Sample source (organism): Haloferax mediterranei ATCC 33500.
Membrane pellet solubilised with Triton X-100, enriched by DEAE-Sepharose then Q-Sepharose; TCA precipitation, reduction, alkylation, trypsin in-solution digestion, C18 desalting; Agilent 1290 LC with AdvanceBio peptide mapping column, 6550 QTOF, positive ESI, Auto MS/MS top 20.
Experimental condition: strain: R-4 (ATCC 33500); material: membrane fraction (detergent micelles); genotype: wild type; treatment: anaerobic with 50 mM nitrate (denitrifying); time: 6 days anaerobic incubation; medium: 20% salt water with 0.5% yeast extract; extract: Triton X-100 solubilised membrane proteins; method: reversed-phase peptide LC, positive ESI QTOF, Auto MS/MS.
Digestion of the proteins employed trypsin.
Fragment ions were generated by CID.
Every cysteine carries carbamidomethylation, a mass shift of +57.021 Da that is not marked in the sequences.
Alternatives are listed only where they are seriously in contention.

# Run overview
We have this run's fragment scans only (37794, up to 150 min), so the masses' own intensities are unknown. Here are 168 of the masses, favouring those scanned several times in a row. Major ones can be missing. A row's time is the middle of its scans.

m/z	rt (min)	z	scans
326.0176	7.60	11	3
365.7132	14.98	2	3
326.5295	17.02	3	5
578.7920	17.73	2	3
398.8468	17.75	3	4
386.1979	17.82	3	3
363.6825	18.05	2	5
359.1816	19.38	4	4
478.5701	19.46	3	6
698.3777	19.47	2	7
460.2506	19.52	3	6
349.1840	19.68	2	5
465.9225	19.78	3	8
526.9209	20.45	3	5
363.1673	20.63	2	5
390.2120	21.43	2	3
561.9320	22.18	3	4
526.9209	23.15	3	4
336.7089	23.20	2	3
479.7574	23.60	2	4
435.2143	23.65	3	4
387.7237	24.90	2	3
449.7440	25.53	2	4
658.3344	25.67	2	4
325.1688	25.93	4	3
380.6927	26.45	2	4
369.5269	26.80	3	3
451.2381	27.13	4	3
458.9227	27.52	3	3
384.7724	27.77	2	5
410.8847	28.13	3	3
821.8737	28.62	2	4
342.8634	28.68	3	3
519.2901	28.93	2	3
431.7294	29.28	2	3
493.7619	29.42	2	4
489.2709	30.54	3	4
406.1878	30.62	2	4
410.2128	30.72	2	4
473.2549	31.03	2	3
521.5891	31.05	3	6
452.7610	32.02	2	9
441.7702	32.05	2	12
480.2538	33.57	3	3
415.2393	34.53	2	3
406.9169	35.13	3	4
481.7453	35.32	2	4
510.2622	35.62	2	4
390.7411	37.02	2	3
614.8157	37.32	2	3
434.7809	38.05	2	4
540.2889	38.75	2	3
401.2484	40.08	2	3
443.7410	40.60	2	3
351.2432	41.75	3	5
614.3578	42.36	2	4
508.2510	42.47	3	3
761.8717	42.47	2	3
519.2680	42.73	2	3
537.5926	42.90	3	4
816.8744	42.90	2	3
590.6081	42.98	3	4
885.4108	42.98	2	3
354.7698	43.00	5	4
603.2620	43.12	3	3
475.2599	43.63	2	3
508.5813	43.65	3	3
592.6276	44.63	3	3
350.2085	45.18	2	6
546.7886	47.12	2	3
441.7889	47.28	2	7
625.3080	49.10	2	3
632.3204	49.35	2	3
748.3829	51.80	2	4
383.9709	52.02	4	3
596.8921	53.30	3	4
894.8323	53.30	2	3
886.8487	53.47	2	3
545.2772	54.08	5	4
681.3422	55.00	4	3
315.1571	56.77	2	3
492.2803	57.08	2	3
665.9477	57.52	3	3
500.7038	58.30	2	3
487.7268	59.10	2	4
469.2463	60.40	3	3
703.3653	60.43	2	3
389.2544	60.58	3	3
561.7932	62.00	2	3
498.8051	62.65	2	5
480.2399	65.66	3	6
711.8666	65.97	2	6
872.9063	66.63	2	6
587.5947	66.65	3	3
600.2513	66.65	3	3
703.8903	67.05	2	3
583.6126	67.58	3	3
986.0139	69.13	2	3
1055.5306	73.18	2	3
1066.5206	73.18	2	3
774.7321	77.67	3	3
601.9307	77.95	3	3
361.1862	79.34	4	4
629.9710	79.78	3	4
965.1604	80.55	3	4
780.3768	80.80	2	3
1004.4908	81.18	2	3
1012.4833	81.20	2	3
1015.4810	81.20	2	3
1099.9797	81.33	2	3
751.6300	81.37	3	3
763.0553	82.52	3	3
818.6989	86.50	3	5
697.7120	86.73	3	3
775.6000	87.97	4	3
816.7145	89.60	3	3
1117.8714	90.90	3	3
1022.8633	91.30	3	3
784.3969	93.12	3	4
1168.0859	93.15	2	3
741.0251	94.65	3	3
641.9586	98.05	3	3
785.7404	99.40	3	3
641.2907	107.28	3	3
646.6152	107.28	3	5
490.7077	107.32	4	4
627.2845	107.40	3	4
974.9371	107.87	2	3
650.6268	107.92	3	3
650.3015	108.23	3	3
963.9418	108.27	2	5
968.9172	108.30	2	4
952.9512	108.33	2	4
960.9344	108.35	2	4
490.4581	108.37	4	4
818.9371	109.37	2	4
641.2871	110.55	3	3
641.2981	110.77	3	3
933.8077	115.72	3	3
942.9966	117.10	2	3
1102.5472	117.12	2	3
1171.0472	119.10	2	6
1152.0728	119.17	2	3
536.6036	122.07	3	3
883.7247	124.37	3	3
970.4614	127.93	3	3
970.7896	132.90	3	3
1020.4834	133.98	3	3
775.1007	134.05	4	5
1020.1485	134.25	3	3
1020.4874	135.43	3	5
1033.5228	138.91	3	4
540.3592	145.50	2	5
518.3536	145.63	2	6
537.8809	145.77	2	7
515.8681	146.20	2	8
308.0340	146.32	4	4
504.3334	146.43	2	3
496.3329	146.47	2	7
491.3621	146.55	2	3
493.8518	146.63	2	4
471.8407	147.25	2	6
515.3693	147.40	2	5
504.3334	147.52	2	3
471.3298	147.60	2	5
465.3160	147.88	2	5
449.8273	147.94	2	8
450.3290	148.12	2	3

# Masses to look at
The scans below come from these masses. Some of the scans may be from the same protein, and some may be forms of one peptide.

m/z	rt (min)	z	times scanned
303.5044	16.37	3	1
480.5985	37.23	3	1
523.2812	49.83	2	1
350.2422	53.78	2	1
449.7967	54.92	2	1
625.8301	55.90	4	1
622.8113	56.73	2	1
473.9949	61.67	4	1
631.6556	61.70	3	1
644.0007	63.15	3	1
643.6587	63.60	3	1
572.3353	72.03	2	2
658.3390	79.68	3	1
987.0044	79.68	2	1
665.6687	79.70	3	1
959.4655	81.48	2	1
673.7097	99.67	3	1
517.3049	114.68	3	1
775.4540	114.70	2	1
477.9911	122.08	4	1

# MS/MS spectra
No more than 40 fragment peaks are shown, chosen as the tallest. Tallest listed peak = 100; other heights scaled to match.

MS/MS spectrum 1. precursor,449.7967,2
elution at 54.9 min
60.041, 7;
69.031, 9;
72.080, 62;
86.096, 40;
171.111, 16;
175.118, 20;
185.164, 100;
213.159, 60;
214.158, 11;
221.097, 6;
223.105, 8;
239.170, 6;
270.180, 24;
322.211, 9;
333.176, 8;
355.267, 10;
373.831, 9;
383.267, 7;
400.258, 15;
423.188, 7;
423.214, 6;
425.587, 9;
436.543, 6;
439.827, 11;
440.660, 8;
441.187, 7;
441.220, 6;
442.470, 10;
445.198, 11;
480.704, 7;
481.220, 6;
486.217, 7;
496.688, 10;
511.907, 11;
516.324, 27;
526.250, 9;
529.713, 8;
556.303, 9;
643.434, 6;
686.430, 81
Best match: VLGLGLK(+43.01)R - 85%; else none of these - 15%
Protein: Zinc-dependent metalloprotease (HFX_2780, I3R896)
Ion assignments: 72.08 -> Imm-V; 86.10 -> Imm-L/I; 171.11 -> internal LG; 175.12 -> y1; 185.16 -> a2; 213.16 -> b2; 270.18 -> b3; 355.27 -> a4; 383.27 -> b4; 400.26 -> y7++; 516.32 -> y4; 686.43 -> y6

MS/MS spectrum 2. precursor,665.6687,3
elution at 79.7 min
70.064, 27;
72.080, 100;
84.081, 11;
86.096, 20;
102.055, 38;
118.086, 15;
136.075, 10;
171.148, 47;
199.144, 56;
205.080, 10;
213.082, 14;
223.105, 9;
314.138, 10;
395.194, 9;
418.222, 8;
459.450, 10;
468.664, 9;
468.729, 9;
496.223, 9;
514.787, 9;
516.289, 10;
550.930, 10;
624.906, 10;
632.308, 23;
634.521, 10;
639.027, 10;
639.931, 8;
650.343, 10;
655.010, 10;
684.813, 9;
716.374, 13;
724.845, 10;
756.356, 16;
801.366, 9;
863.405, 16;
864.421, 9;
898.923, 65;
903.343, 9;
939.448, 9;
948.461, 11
Best match: VVADVTFDVPDVAEVQNR with a sodium ion in place of a proton (+21.982 Da) (unlocalised) - 30%; else none of these - 70%
Protein: Zinc-dependent metalloprotease (HFX_2780, I3R896), if the peptide is right
Ion assignments: 70.06 -> Imm-P; 72.08 -> Imm-V; 102.06 -> Imm-E; 171.15 -> a2; 199.14 -> b2; 516.29 -> y4; 632.31 -> y11++; 716.37 -> y6; 756.36 -> y13++; 863.41 -> y15++; 898.92 -> y16++; 939.45 -> y17-H2O++; 948.46 -> y17++

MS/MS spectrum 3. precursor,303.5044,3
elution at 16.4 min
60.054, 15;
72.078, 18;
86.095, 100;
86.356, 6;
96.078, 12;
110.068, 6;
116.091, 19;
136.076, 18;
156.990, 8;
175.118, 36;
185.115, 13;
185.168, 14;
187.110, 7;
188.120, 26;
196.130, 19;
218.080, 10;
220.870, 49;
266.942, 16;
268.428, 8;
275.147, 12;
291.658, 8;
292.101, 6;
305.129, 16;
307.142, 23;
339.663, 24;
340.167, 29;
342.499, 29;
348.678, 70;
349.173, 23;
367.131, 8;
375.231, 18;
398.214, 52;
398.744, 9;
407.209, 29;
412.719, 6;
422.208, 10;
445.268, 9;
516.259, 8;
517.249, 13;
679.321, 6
Best match: unassigned

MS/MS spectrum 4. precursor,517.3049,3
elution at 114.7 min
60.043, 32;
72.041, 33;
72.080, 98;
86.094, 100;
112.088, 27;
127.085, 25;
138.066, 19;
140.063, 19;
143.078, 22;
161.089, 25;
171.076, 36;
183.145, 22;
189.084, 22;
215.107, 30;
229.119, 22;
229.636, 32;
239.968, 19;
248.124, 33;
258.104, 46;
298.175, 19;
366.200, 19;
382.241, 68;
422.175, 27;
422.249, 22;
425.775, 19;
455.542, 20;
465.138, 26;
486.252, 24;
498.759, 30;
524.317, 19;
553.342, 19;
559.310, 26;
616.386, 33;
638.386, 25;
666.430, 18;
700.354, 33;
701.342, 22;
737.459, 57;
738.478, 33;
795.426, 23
Best match: TSSPLVDLALK(+43.01)HLL - 90%
Protein: Uncharacterized protein (HFX_2958, I3R8R2)
Ion assignments: 60.04 -> Imm-S; 72.08 -> Imm-V; 86.09 -> Imm-L/I; 161.09 -> a2; 171.08 -> b2-H2O; 189.08 -> b2; 248.12 -> a3; 258.10 -> b3-H2O; 298.18 -> internal SPL; 382.24 -> y3; 422.25 -> internal LK(+43.01)H; 425.78 -> y7++; 486.25 -> b5; 553.34 -> y4; 666.43 -> y5; 700.35 -> b7; 737.46 -> y6; 795.43 -> b8-H2O

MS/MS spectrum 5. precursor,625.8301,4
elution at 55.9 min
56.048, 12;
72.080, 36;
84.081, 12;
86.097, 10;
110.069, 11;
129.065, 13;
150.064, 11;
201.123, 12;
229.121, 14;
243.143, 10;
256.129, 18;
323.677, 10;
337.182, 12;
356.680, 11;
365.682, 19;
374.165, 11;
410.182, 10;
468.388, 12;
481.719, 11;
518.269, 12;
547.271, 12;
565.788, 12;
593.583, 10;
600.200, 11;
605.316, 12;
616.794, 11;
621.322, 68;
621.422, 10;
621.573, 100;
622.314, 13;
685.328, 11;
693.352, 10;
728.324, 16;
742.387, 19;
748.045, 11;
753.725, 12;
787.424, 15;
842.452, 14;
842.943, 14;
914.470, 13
Best match: EIHVGHGSSIVTRPQDDLELAAR - 60%; else none of these - 40%
Protein: Flavoprotein (gloB, I3R8M2), if the peptide is right
Ion assignments: 72.08 -> Imm-V; 86.10 -> Imm-L/I; 110.07 -> Imm-H; 201.12 -> internal SI; 356.68 -> b7-H2O++; 365.68 -> b7++; 518.27 -> b5-H2O; 621.32 -> precursor-H2O++++; 621.57 -> precursor-NH3++++; 742.39 -> y13++; 787.42 -> y7; 842.45 -> y15++; 914.47 -> y17++

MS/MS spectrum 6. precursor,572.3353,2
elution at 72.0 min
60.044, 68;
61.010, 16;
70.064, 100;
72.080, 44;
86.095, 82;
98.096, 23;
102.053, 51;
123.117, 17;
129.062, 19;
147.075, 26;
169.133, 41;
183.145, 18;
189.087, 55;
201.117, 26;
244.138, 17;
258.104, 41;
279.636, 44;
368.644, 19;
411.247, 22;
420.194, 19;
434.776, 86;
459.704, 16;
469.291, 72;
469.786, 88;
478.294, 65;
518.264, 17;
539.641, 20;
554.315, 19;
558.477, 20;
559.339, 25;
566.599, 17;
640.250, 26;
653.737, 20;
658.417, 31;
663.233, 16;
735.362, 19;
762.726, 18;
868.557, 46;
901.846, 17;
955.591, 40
Best match: TSSPLVDLALK - 90%
Protein: Uncharacterized protein (HFX_2958, I3R8R2)
Ion assignments: 60.04 -> Imm-S; 70.06 -> Imm-P; 72.08 -> Imm-V; 86.10 -> Imm-L/I; 189.09 -> b2; 258.10 -> b3-H2O; 434.78 -> y8++; 469.29 -> y9-H2O++; 469.79 -> y9-NH3++; 478.29 -> y9++; 559.34 -> y5; 658.42 -> y6; 868.56 -> y8; 955.59 -> y9

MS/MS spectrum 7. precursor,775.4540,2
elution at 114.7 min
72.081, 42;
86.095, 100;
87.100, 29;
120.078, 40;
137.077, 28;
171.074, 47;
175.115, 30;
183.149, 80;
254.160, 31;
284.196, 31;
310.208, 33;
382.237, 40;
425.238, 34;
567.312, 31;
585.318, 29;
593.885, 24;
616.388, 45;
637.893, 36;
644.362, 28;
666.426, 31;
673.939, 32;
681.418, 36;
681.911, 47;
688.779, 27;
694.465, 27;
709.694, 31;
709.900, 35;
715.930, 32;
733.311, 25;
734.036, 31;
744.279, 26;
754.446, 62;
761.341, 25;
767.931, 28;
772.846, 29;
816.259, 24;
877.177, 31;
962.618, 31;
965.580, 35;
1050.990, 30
Best match: TSSPLVDLALK(+43.01)HLL - 40%; else none of these - 60%
Protein: Uncharacterized protein (HFX_2958, I3R8R2), if the peptide is right
Ion assignments: 72.08 -> Imm-V; 86.10 -> Imm-L/I; 171.07 -> b2-H2O; 425.24 -> internal PLVD; 567.31 -> b6-H2O; 585.32 -> b6; 637.89 -> y11++; 644.36 -> b12-H2O++; 666.43 -> y5; 681.42 -> y12++; 709.90 -> b13++; 715.93 -> y13-H2O++; 965.58 -> y8

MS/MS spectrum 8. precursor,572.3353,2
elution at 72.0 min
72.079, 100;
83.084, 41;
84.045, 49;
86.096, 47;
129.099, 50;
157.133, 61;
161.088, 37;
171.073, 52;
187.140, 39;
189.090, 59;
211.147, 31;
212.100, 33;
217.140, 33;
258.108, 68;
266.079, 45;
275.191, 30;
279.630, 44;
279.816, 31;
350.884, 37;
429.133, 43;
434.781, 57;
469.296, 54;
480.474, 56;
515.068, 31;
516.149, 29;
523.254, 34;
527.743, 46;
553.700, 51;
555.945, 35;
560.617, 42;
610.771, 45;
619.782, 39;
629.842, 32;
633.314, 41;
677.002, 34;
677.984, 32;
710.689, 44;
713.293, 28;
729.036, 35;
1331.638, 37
Best match: TSSPLVDLALK - 60%; else none of these - 40%
Protein: Uncharacterized protein (HFX_2958, I3R8R2), if the peptide is right
Ion assignments: 72.08 -> Imm-V; 86.10 -> Imm-L/I; 189.09 -> b2; 258.11 -> b3-H2O; 434.78 -> y8++; 469.30 -> y9-H2O++

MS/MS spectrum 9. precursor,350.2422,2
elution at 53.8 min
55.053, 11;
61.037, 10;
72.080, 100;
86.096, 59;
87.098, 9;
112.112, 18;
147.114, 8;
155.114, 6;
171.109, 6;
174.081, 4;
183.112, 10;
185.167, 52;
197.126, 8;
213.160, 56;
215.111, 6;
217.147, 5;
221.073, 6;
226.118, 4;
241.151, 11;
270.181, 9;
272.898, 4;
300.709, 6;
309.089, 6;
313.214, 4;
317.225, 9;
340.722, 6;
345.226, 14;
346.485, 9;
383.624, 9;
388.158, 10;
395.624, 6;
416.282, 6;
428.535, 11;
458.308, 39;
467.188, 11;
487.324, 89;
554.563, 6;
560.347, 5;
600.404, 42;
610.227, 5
Against scan 1, the neutral mass is about 199.11 Da lighter. The peaks in common include scan 1's b2 and b3. Moved by the same mass, divided by the ion's charge: scan 1's y6 to 487.32 (y5 here), y7++ to 300.71 (y6++ here).
Best match: VLGLGLK - 90%
Protein: Zinc-dependent metalloprotease (HFX_2780, I3R896)
Ion assignments: 72.08 -> Imm-V; 86.10 -> Imm-L/I; 87.10 -> Imm-L/I isotope; 147.11 -> y1; 185.17 -> a2; 213.16 -> b2; 270.18 -> b3; 300.71 -> y6++; 487.32 -> y5; 600.40 -> y6

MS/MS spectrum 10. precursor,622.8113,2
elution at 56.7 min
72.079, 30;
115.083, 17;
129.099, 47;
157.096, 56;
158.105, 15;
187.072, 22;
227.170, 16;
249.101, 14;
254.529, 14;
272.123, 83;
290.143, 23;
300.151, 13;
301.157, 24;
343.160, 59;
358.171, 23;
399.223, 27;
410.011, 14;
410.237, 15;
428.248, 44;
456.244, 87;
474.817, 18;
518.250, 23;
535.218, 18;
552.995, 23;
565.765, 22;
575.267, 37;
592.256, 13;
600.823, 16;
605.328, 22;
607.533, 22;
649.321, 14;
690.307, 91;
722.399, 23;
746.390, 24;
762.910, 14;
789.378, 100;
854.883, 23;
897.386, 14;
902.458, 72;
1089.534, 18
Best match: GVDALVDGDLDR - 99%
Protein: Zinc-dependent metalloprotease (HFX_2780, I3R896)
Ion assignments: 72.08 -> Imm-V; 157.10 -> b2; 187.07 -> internal DA; 272.12 -> b3; 290.14 -> y2; 343.16 -> b4; 399.22 -> internal VDAL; 428.25 -> a5; 456.24 -> b5; 518.25 -> y4; 575.27 -> y5; 690.31 -> y6; 789.38 -> y7; 902.46 -> y8

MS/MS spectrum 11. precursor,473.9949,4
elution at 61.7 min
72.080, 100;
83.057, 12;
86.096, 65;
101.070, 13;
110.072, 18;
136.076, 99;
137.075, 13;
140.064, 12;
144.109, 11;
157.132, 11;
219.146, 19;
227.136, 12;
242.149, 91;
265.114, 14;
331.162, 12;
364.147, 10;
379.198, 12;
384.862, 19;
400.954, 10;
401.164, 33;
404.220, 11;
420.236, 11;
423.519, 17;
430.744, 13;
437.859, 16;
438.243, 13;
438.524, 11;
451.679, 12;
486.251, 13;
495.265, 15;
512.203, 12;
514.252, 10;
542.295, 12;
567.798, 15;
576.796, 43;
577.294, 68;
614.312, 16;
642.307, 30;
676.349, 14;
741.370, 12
Best match: IQIGDDVYEAIHTPGHK - 90%
Protein: Flavoprotein (gloB, I3R8M2)
Ion assignments: 72.08 -> Imm-V; 86.10 -> Imm-L/I; 101.07 -> Imm-Q; 110.07 -> Imm-H; 136.08 -> Imm-Y; 242.15 -> b2; 364.15 -> internal YEA; 384.86 -> y10+++; 401.16 -> internal IGDD; 420.24 -> y4-H2O; 430.74 -> y8++; 438.24 -> y4; 486.25 -> y9-H2O++; 495.27 -> y9++; 567.80 -> y10-H2O++; 576.80 -> y10++; 614.31 -> a6; 642.31 -> b6; 676.35 -> y6; 741.37 -> b7

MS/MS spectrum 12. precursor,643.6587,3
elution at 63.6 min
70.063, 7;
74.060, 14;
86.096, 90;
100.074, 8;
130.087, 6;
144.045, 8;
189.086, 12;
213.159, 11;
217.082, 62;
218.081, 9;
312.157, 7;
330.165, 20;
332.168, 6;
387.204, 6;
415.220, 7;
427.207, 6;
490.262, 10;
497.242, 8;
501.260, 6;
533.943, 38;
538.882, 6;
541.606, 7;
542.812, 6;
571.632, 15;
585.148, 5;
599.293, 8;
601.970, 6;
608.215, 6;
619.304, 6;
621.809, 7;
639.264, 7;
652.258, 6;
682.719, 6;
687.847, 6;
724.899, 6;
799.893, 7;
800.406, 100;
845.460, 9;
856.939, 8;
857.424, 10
Best match: TDLPEGDREALIESIDR - 90%
Protein: Flavoprotein (gloB, I3R8M2)
Ion assignments: 70.06 -> Imm-P; 74.06 -> a1; 86.10 -> Imm-L/I; 189.09 -> a2; 217.08 -> b2; 312.16 -> b3-H2O; 330.17 -> b3; 490.26 -> y4; 571.63 -> y15+++; 599.29 -> b11++; 619.30 -> y5; 800.41 -> y14++; 845.46 -> y7; 856.94 -> y15++

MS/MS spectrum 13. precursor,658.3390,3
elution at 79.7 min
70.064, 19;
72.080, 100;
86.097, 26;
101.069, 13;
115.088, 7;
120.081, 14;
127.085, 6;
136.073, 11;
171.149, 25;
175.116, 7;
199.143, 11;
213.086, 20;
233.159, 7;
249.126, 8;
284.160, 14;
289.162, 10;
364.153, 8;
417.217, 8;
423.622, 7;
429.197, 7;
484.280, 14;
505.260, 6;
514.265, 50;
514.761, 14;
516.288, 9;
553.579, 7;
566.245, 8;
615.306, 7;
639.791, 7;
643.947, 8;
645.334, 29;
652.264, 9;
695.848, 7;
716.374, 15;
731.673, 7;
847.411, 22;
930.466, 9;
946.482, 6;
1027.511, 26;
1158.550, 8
Best match: VVADVTFDVPDVAEVQNR - 99%
Protein: Zinc-dependent metalloprotease (HFX_2780, I3R896)
Ion assignments: 70.06 -> Imm-P; 72.08 -> Imm-V; 101.07 -> Imm-Q; 120.08 -> Imm-F; 171.15 -> a2; 175.12 -> y1; 199.14 -> b2; 213.09 -> internal PD; 289.16 -> y2; 417.22 -> y3; 484.28 -> b5; 505.26 -> y9-H2O++; 514.27 -> y9++; 516.29 -> y4; 645.33 -> y5; 716.37 -> y6; 847.41 -> b8; 930.47 -> y8; 946.48 -> b9; 1027.51 -> y9; 1158.55 -> b11

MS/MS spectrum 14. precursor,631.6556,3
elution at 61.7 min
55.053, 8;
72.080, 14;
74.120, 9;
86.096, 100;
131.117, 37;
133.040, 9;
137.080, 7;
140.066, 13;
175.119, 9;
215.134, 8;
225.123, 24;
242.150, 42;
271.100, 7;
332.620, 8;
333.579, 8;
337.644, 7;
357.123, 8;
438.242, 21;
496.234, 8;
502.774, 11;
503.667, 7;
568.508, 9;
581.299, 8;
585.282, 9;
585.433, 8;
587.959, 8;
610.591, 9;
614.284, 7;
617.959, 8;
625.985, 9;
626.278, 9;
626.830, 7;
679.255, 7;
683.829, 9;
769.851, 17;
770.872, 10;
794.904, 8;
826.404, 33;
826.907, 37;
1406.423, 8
Best match: IQIGDDVYEAIHTPGHK - 90%
Protein: Flavoprotein (gloB, I3R8M2)
Ion assignments: 72.08 -> Imm-V; 86.10 -> Imm-L/I; 225.12 -> b2-NH3; 242.15 -> b2; 438.24 -> y4; 625.99 -> precursor-NH3+++; 683.83 -> y12++; 769.85 -> y14++; 826.40 -> y15++; 826.91 -> y15++ isotope

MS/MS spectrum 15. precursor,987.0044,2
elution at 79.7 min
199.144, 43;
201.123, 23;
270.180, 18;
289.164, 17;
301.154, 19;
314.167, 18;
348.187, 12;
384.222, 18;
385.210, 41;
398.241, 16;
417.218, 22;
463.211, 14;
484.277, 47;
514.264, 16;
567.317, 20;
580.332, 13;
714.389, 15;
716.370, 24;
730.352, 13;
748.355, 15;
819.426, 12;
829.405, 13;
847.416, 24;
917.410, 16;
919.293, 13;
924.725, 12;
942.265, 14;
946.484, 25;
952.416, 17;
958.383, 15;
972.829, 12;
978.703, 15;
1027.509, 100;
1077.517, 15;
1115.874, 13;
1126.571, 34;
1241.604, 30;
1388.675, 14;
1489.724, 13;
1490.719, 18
Same neutral mass as scan 13, in a different charge state and at about the same time. The peaks in common include scan 13's b5, b8, b9, y2, y3, y6, y9 and y9++.
Best match: VVADVTFDVPDVAEVQNR - 99%
Protein: Zinc-dependent metalloprotease (HFX_2780, I3R896)
Ion assignments: 199.14 -> b2; 201.12 -> internal VT; 270.18 -> b3; 289.16 -> y2; 385.21 -> b4; 417.22 -> y3; 484.28 -> b5; 514.26 -> y9++; 567.32 -> b6-H2O; 714.39 -> b7-H2O; 716.37 -> y6; 819.43 -> a8; 829.41 -> b8-H2O; 847.42 -> b8; 946.48 -> b9; 1027.51 -> y9; 1126.57 -> y10; 1241.60 -> y11; 1388.68 -> y12; 1489.72 -> y13; 1490.72 -> y13 isotope

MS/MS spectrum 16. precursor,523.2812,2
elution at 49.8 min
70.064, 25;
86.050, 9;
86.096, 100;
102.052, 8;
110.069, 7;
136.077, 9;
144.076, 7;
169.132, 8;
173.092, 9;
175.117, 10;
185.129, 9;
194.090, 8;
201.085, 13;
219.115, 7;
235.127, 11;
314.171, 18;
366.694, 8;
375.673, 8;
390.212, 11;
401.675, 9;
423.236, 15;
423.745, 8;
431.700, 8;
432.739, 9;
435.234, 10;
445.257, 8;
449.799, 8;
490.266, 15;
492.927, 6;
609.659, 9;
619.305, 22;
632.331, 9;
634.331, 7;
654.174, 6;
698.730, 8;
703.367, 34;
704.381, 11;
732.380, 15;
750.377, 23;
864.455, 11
Best match: EALIESIDR - 99%
Protein: Flavoprotein (gloB, I3R8M2)
Ion assignments: 86.10 -> Imm-L/I; 102.05 -> a1; 173.09 -> a2; 175.12 -> y1; 185.13 -> internal AL; 201.09 -> b2; 314.17 -> b3; 366.69 -> y6++; 423.24 -> y7++; 490.27 -> y4; 619.31 -> y5; 732.38 -> y6

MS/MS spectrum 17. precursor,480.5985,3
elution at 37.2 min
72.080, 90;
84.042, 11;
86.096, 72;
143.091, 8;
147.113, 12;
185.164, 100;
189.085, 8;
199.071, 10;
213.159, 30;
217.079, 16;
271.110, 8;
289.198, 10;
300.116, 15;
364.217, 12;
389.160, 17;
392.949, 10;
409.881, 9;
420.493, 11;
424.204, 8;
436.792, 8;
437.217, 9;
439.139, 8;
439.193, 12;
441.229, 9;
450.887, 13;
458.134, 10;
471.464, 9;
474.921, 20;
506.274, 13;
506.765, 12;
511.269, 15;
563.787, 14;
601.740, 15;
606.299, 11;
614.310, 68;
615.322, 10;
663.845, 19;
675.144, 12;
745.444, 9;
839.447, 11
Best match: LVTDTAQSLAHQR - 90%
Protein: HD domain-containing protein (HFX_0841, I3R2V2)
Ion assignments: 72.08 -> Imm-V; 86.10 -> Imm-L/I; 185.16 -> a2; 213.16 -> b2; 474.92 -> precursor-NH3+++; 506.27 -> y9++; 511.27 -> y4; 563.79 -> y10++; 614.31 -> y11++; 663.85 -> y12++; 839.45 -> y7

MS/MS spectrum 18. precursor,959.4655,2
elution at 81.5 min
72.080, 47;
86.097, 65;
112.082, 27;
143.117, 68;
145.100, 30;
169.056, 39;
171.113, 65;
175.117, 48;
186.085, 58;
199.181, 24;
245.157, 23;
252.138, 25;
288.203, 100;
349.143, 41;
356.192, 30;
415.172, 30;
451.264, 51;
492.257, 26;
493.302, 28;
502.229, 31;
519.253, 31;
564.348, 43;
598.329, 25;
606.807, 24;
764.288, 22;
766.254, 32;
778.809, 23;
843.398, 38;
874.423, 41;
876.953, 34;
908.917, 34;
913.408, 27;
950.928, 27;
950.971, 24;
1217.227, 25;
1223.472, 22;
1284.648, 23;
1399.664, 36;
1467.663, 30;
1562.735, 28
Best match: AVGQYDGEEYELLYLR - 99%
Protein: Uncharacterized protein (HFX_2958, I3R8R2)
Ion assignments: 72.08 -> Imm-V; 86.10 -> Imm-L/I; 143.12 -> a2; 171.11 -> b2; 175.12 -> y1; 186.09 -> internal GQ; 288.20 -> y2; 356.19 -> b4; 451.26 -> y3; 502.23 -> b5-NH3; 519.25 -> b5; 564.35 -> y4; 874.42 -> y14++; 1223.47 -> b11-H2O; 1284.65 -> y10; 1399.66 -> y11; 1467.66 -> b13; 1562.74 -> y12

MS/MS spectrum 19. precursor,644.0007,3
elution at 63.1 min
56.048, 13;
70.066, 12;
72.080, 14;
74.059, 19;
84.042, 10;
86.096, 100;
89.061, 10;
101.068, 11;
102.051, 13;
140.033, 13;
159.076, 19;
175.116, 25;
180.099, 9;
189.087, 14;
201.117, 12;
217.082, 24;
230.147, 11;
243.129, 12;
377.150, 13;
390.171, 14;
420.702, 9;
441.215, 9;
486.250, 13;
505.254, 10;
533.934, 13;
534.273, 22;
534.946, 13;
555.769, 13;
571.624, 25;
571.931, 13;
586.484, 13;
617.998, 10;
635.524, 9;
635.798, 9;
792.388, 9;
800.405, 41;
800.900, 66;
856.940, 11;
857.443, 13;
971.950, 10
Best match: none found

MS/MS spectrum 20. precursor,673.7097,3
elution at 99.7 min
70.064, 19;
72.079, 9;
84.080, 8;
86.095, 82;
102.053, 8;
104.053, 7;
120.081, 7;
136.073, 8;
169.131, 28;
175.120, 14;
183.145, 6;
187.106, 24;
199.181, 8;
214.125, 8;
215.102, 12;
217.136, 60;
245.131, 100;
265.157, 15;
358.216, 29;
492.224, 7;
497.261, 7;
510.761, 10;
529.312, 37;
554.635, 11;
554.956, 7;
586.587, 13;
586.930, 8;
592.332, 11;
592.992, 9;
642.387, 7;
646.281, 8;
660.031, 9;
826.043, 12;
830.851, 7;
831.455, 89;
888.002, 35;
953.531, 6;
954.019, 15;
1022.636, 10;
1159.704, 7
Best match: IMLPFEEHGPILLPGVTR - 90%
Protein: Zinc-dependent metalloprotease (HFX_2780, I3R896)
Ion assignments: 70.06 -> Imm-P; 72.08 -> Imm-V; 86.10 -> Imm-L/I; 104.05 -> Imm-M; 120.08 -> Imm-F; 175.12 -> y1; 217.14 -> a2; 245.13 -> b2; 265.16 -> y5++; 358.22 -> b3; 529.31 -> y5; 554.64 -> y15+++; 592.33 -> y16+++; 642.39 -> y6; 831.46 -> y15++; 888.00 -> y16++; 953.53 -> y17++; 1022.64 -> y10; 1159.70 -> y11

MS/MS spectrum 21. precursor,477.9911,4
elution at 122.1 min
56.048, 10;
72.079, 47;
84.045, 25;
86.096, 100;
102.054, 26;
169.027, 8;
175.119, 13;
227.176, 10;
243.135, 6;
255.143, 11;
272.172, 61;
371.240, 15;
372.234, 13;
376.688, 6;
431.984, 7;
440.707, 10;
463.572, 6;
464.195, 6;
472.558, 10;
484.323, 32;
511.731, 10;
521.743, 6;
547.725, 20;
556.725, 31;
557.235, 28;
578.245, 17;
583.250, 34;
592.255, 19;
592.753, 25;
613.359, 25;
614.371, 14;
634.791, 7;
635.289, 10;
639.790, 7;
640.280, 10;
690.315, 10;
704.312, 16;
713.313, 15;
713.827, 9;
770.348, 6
Best match: no peptide assigned

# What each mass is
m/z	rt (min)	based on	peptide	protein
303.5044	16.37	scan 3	unknown	-
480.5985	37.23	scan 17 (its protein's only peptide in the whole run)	LVTDTAQSLAHQR	HD domain-containing protein (I3R2V2) (rests on one peptide)
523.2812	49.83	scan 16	EALIESIDR	gloB
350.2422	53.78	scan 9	VLGLGLK	Zinc-dependent metalloprotease (I3R896)
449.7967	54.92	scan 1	VLGLGLK(+43.01)R	Zinc-dependent metalloprotease (I3R896)
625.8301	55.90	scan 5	EIHVGHGSSIVTRPQDDLELAAR (uncertain)	gloB, if the peptide is right
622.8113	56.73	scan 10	GVDALVDGDLDR	Zinc-dependent metalloprotease (I3R896)
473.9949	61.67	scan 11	IQIGDDVYEAIHTPGHK	gloB
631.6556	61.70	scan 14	IQIGDDVYEAIHTPGHK	gloB
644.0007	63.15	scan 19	unknown	-
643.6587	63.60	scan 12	TDLPEGDREALIESIDR	gloB
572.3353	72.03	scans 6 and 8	TSSPLVDLALK	Uncharacterized protein (I3R8R2)
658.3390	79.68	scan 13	VVADVTFDVPDVAEVQNR	Zinc-dependent metalloprotease (I3R896)
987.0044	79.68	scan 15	VVADVTFDVPDVAEVQNR	Zinc-dependent metalloprotease (I3R896)
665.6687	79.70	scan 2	VVADVTFDVPDVAEVQNR with a sodium ion in place of a proton (+21.982 Da); the site is not settled (only a guess)	Zinc-dependent metalloprotease (I3R896), if the peptide is right
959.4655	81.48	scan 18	AVGQYDGEEYELLYLR	Uncharacterized protein (I3R8R2)
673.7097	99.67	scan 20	IMLPFEEHGPILLPGVTR	Zinc-dependent metalloprotease (I3R896)
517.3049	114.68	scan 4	TSSPLVDLALK(+43.01)HLL	Uncharacterized protein (I3R8R2)
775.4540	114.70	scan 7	TSSPLVDLALK(+43.01)HLL (only a guess)	Uncharacterized protein (I3R8R2), if the peptide is right
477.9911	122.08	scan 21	unknown	-

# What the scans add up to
- Scans 1, 9, 10, 13, 15 and 20: 5 peptides of Zinc-dependent metalloprotease (HFX_2780, I3R896). These scans cover residues 62-79, 93-110, 199-210 and 263-270 of its 320 residues. Scan 2 may belong here too.
- Scans 4, 6 and 18: 3 peptides of Uncharacterized protein (HFX_2958, I3R8R2). These scans cover residues 48-63 and 132-145 of its 145 residues. Scans 7 and 8 may belong here too.
- Scans 11, 12, 14 and 16: 3 peptides of Flavoprotein (gloB, I3R8M2). These scans cover residues 93-109 and 138-154 of its 193 residues. Scan 5 may belong here too.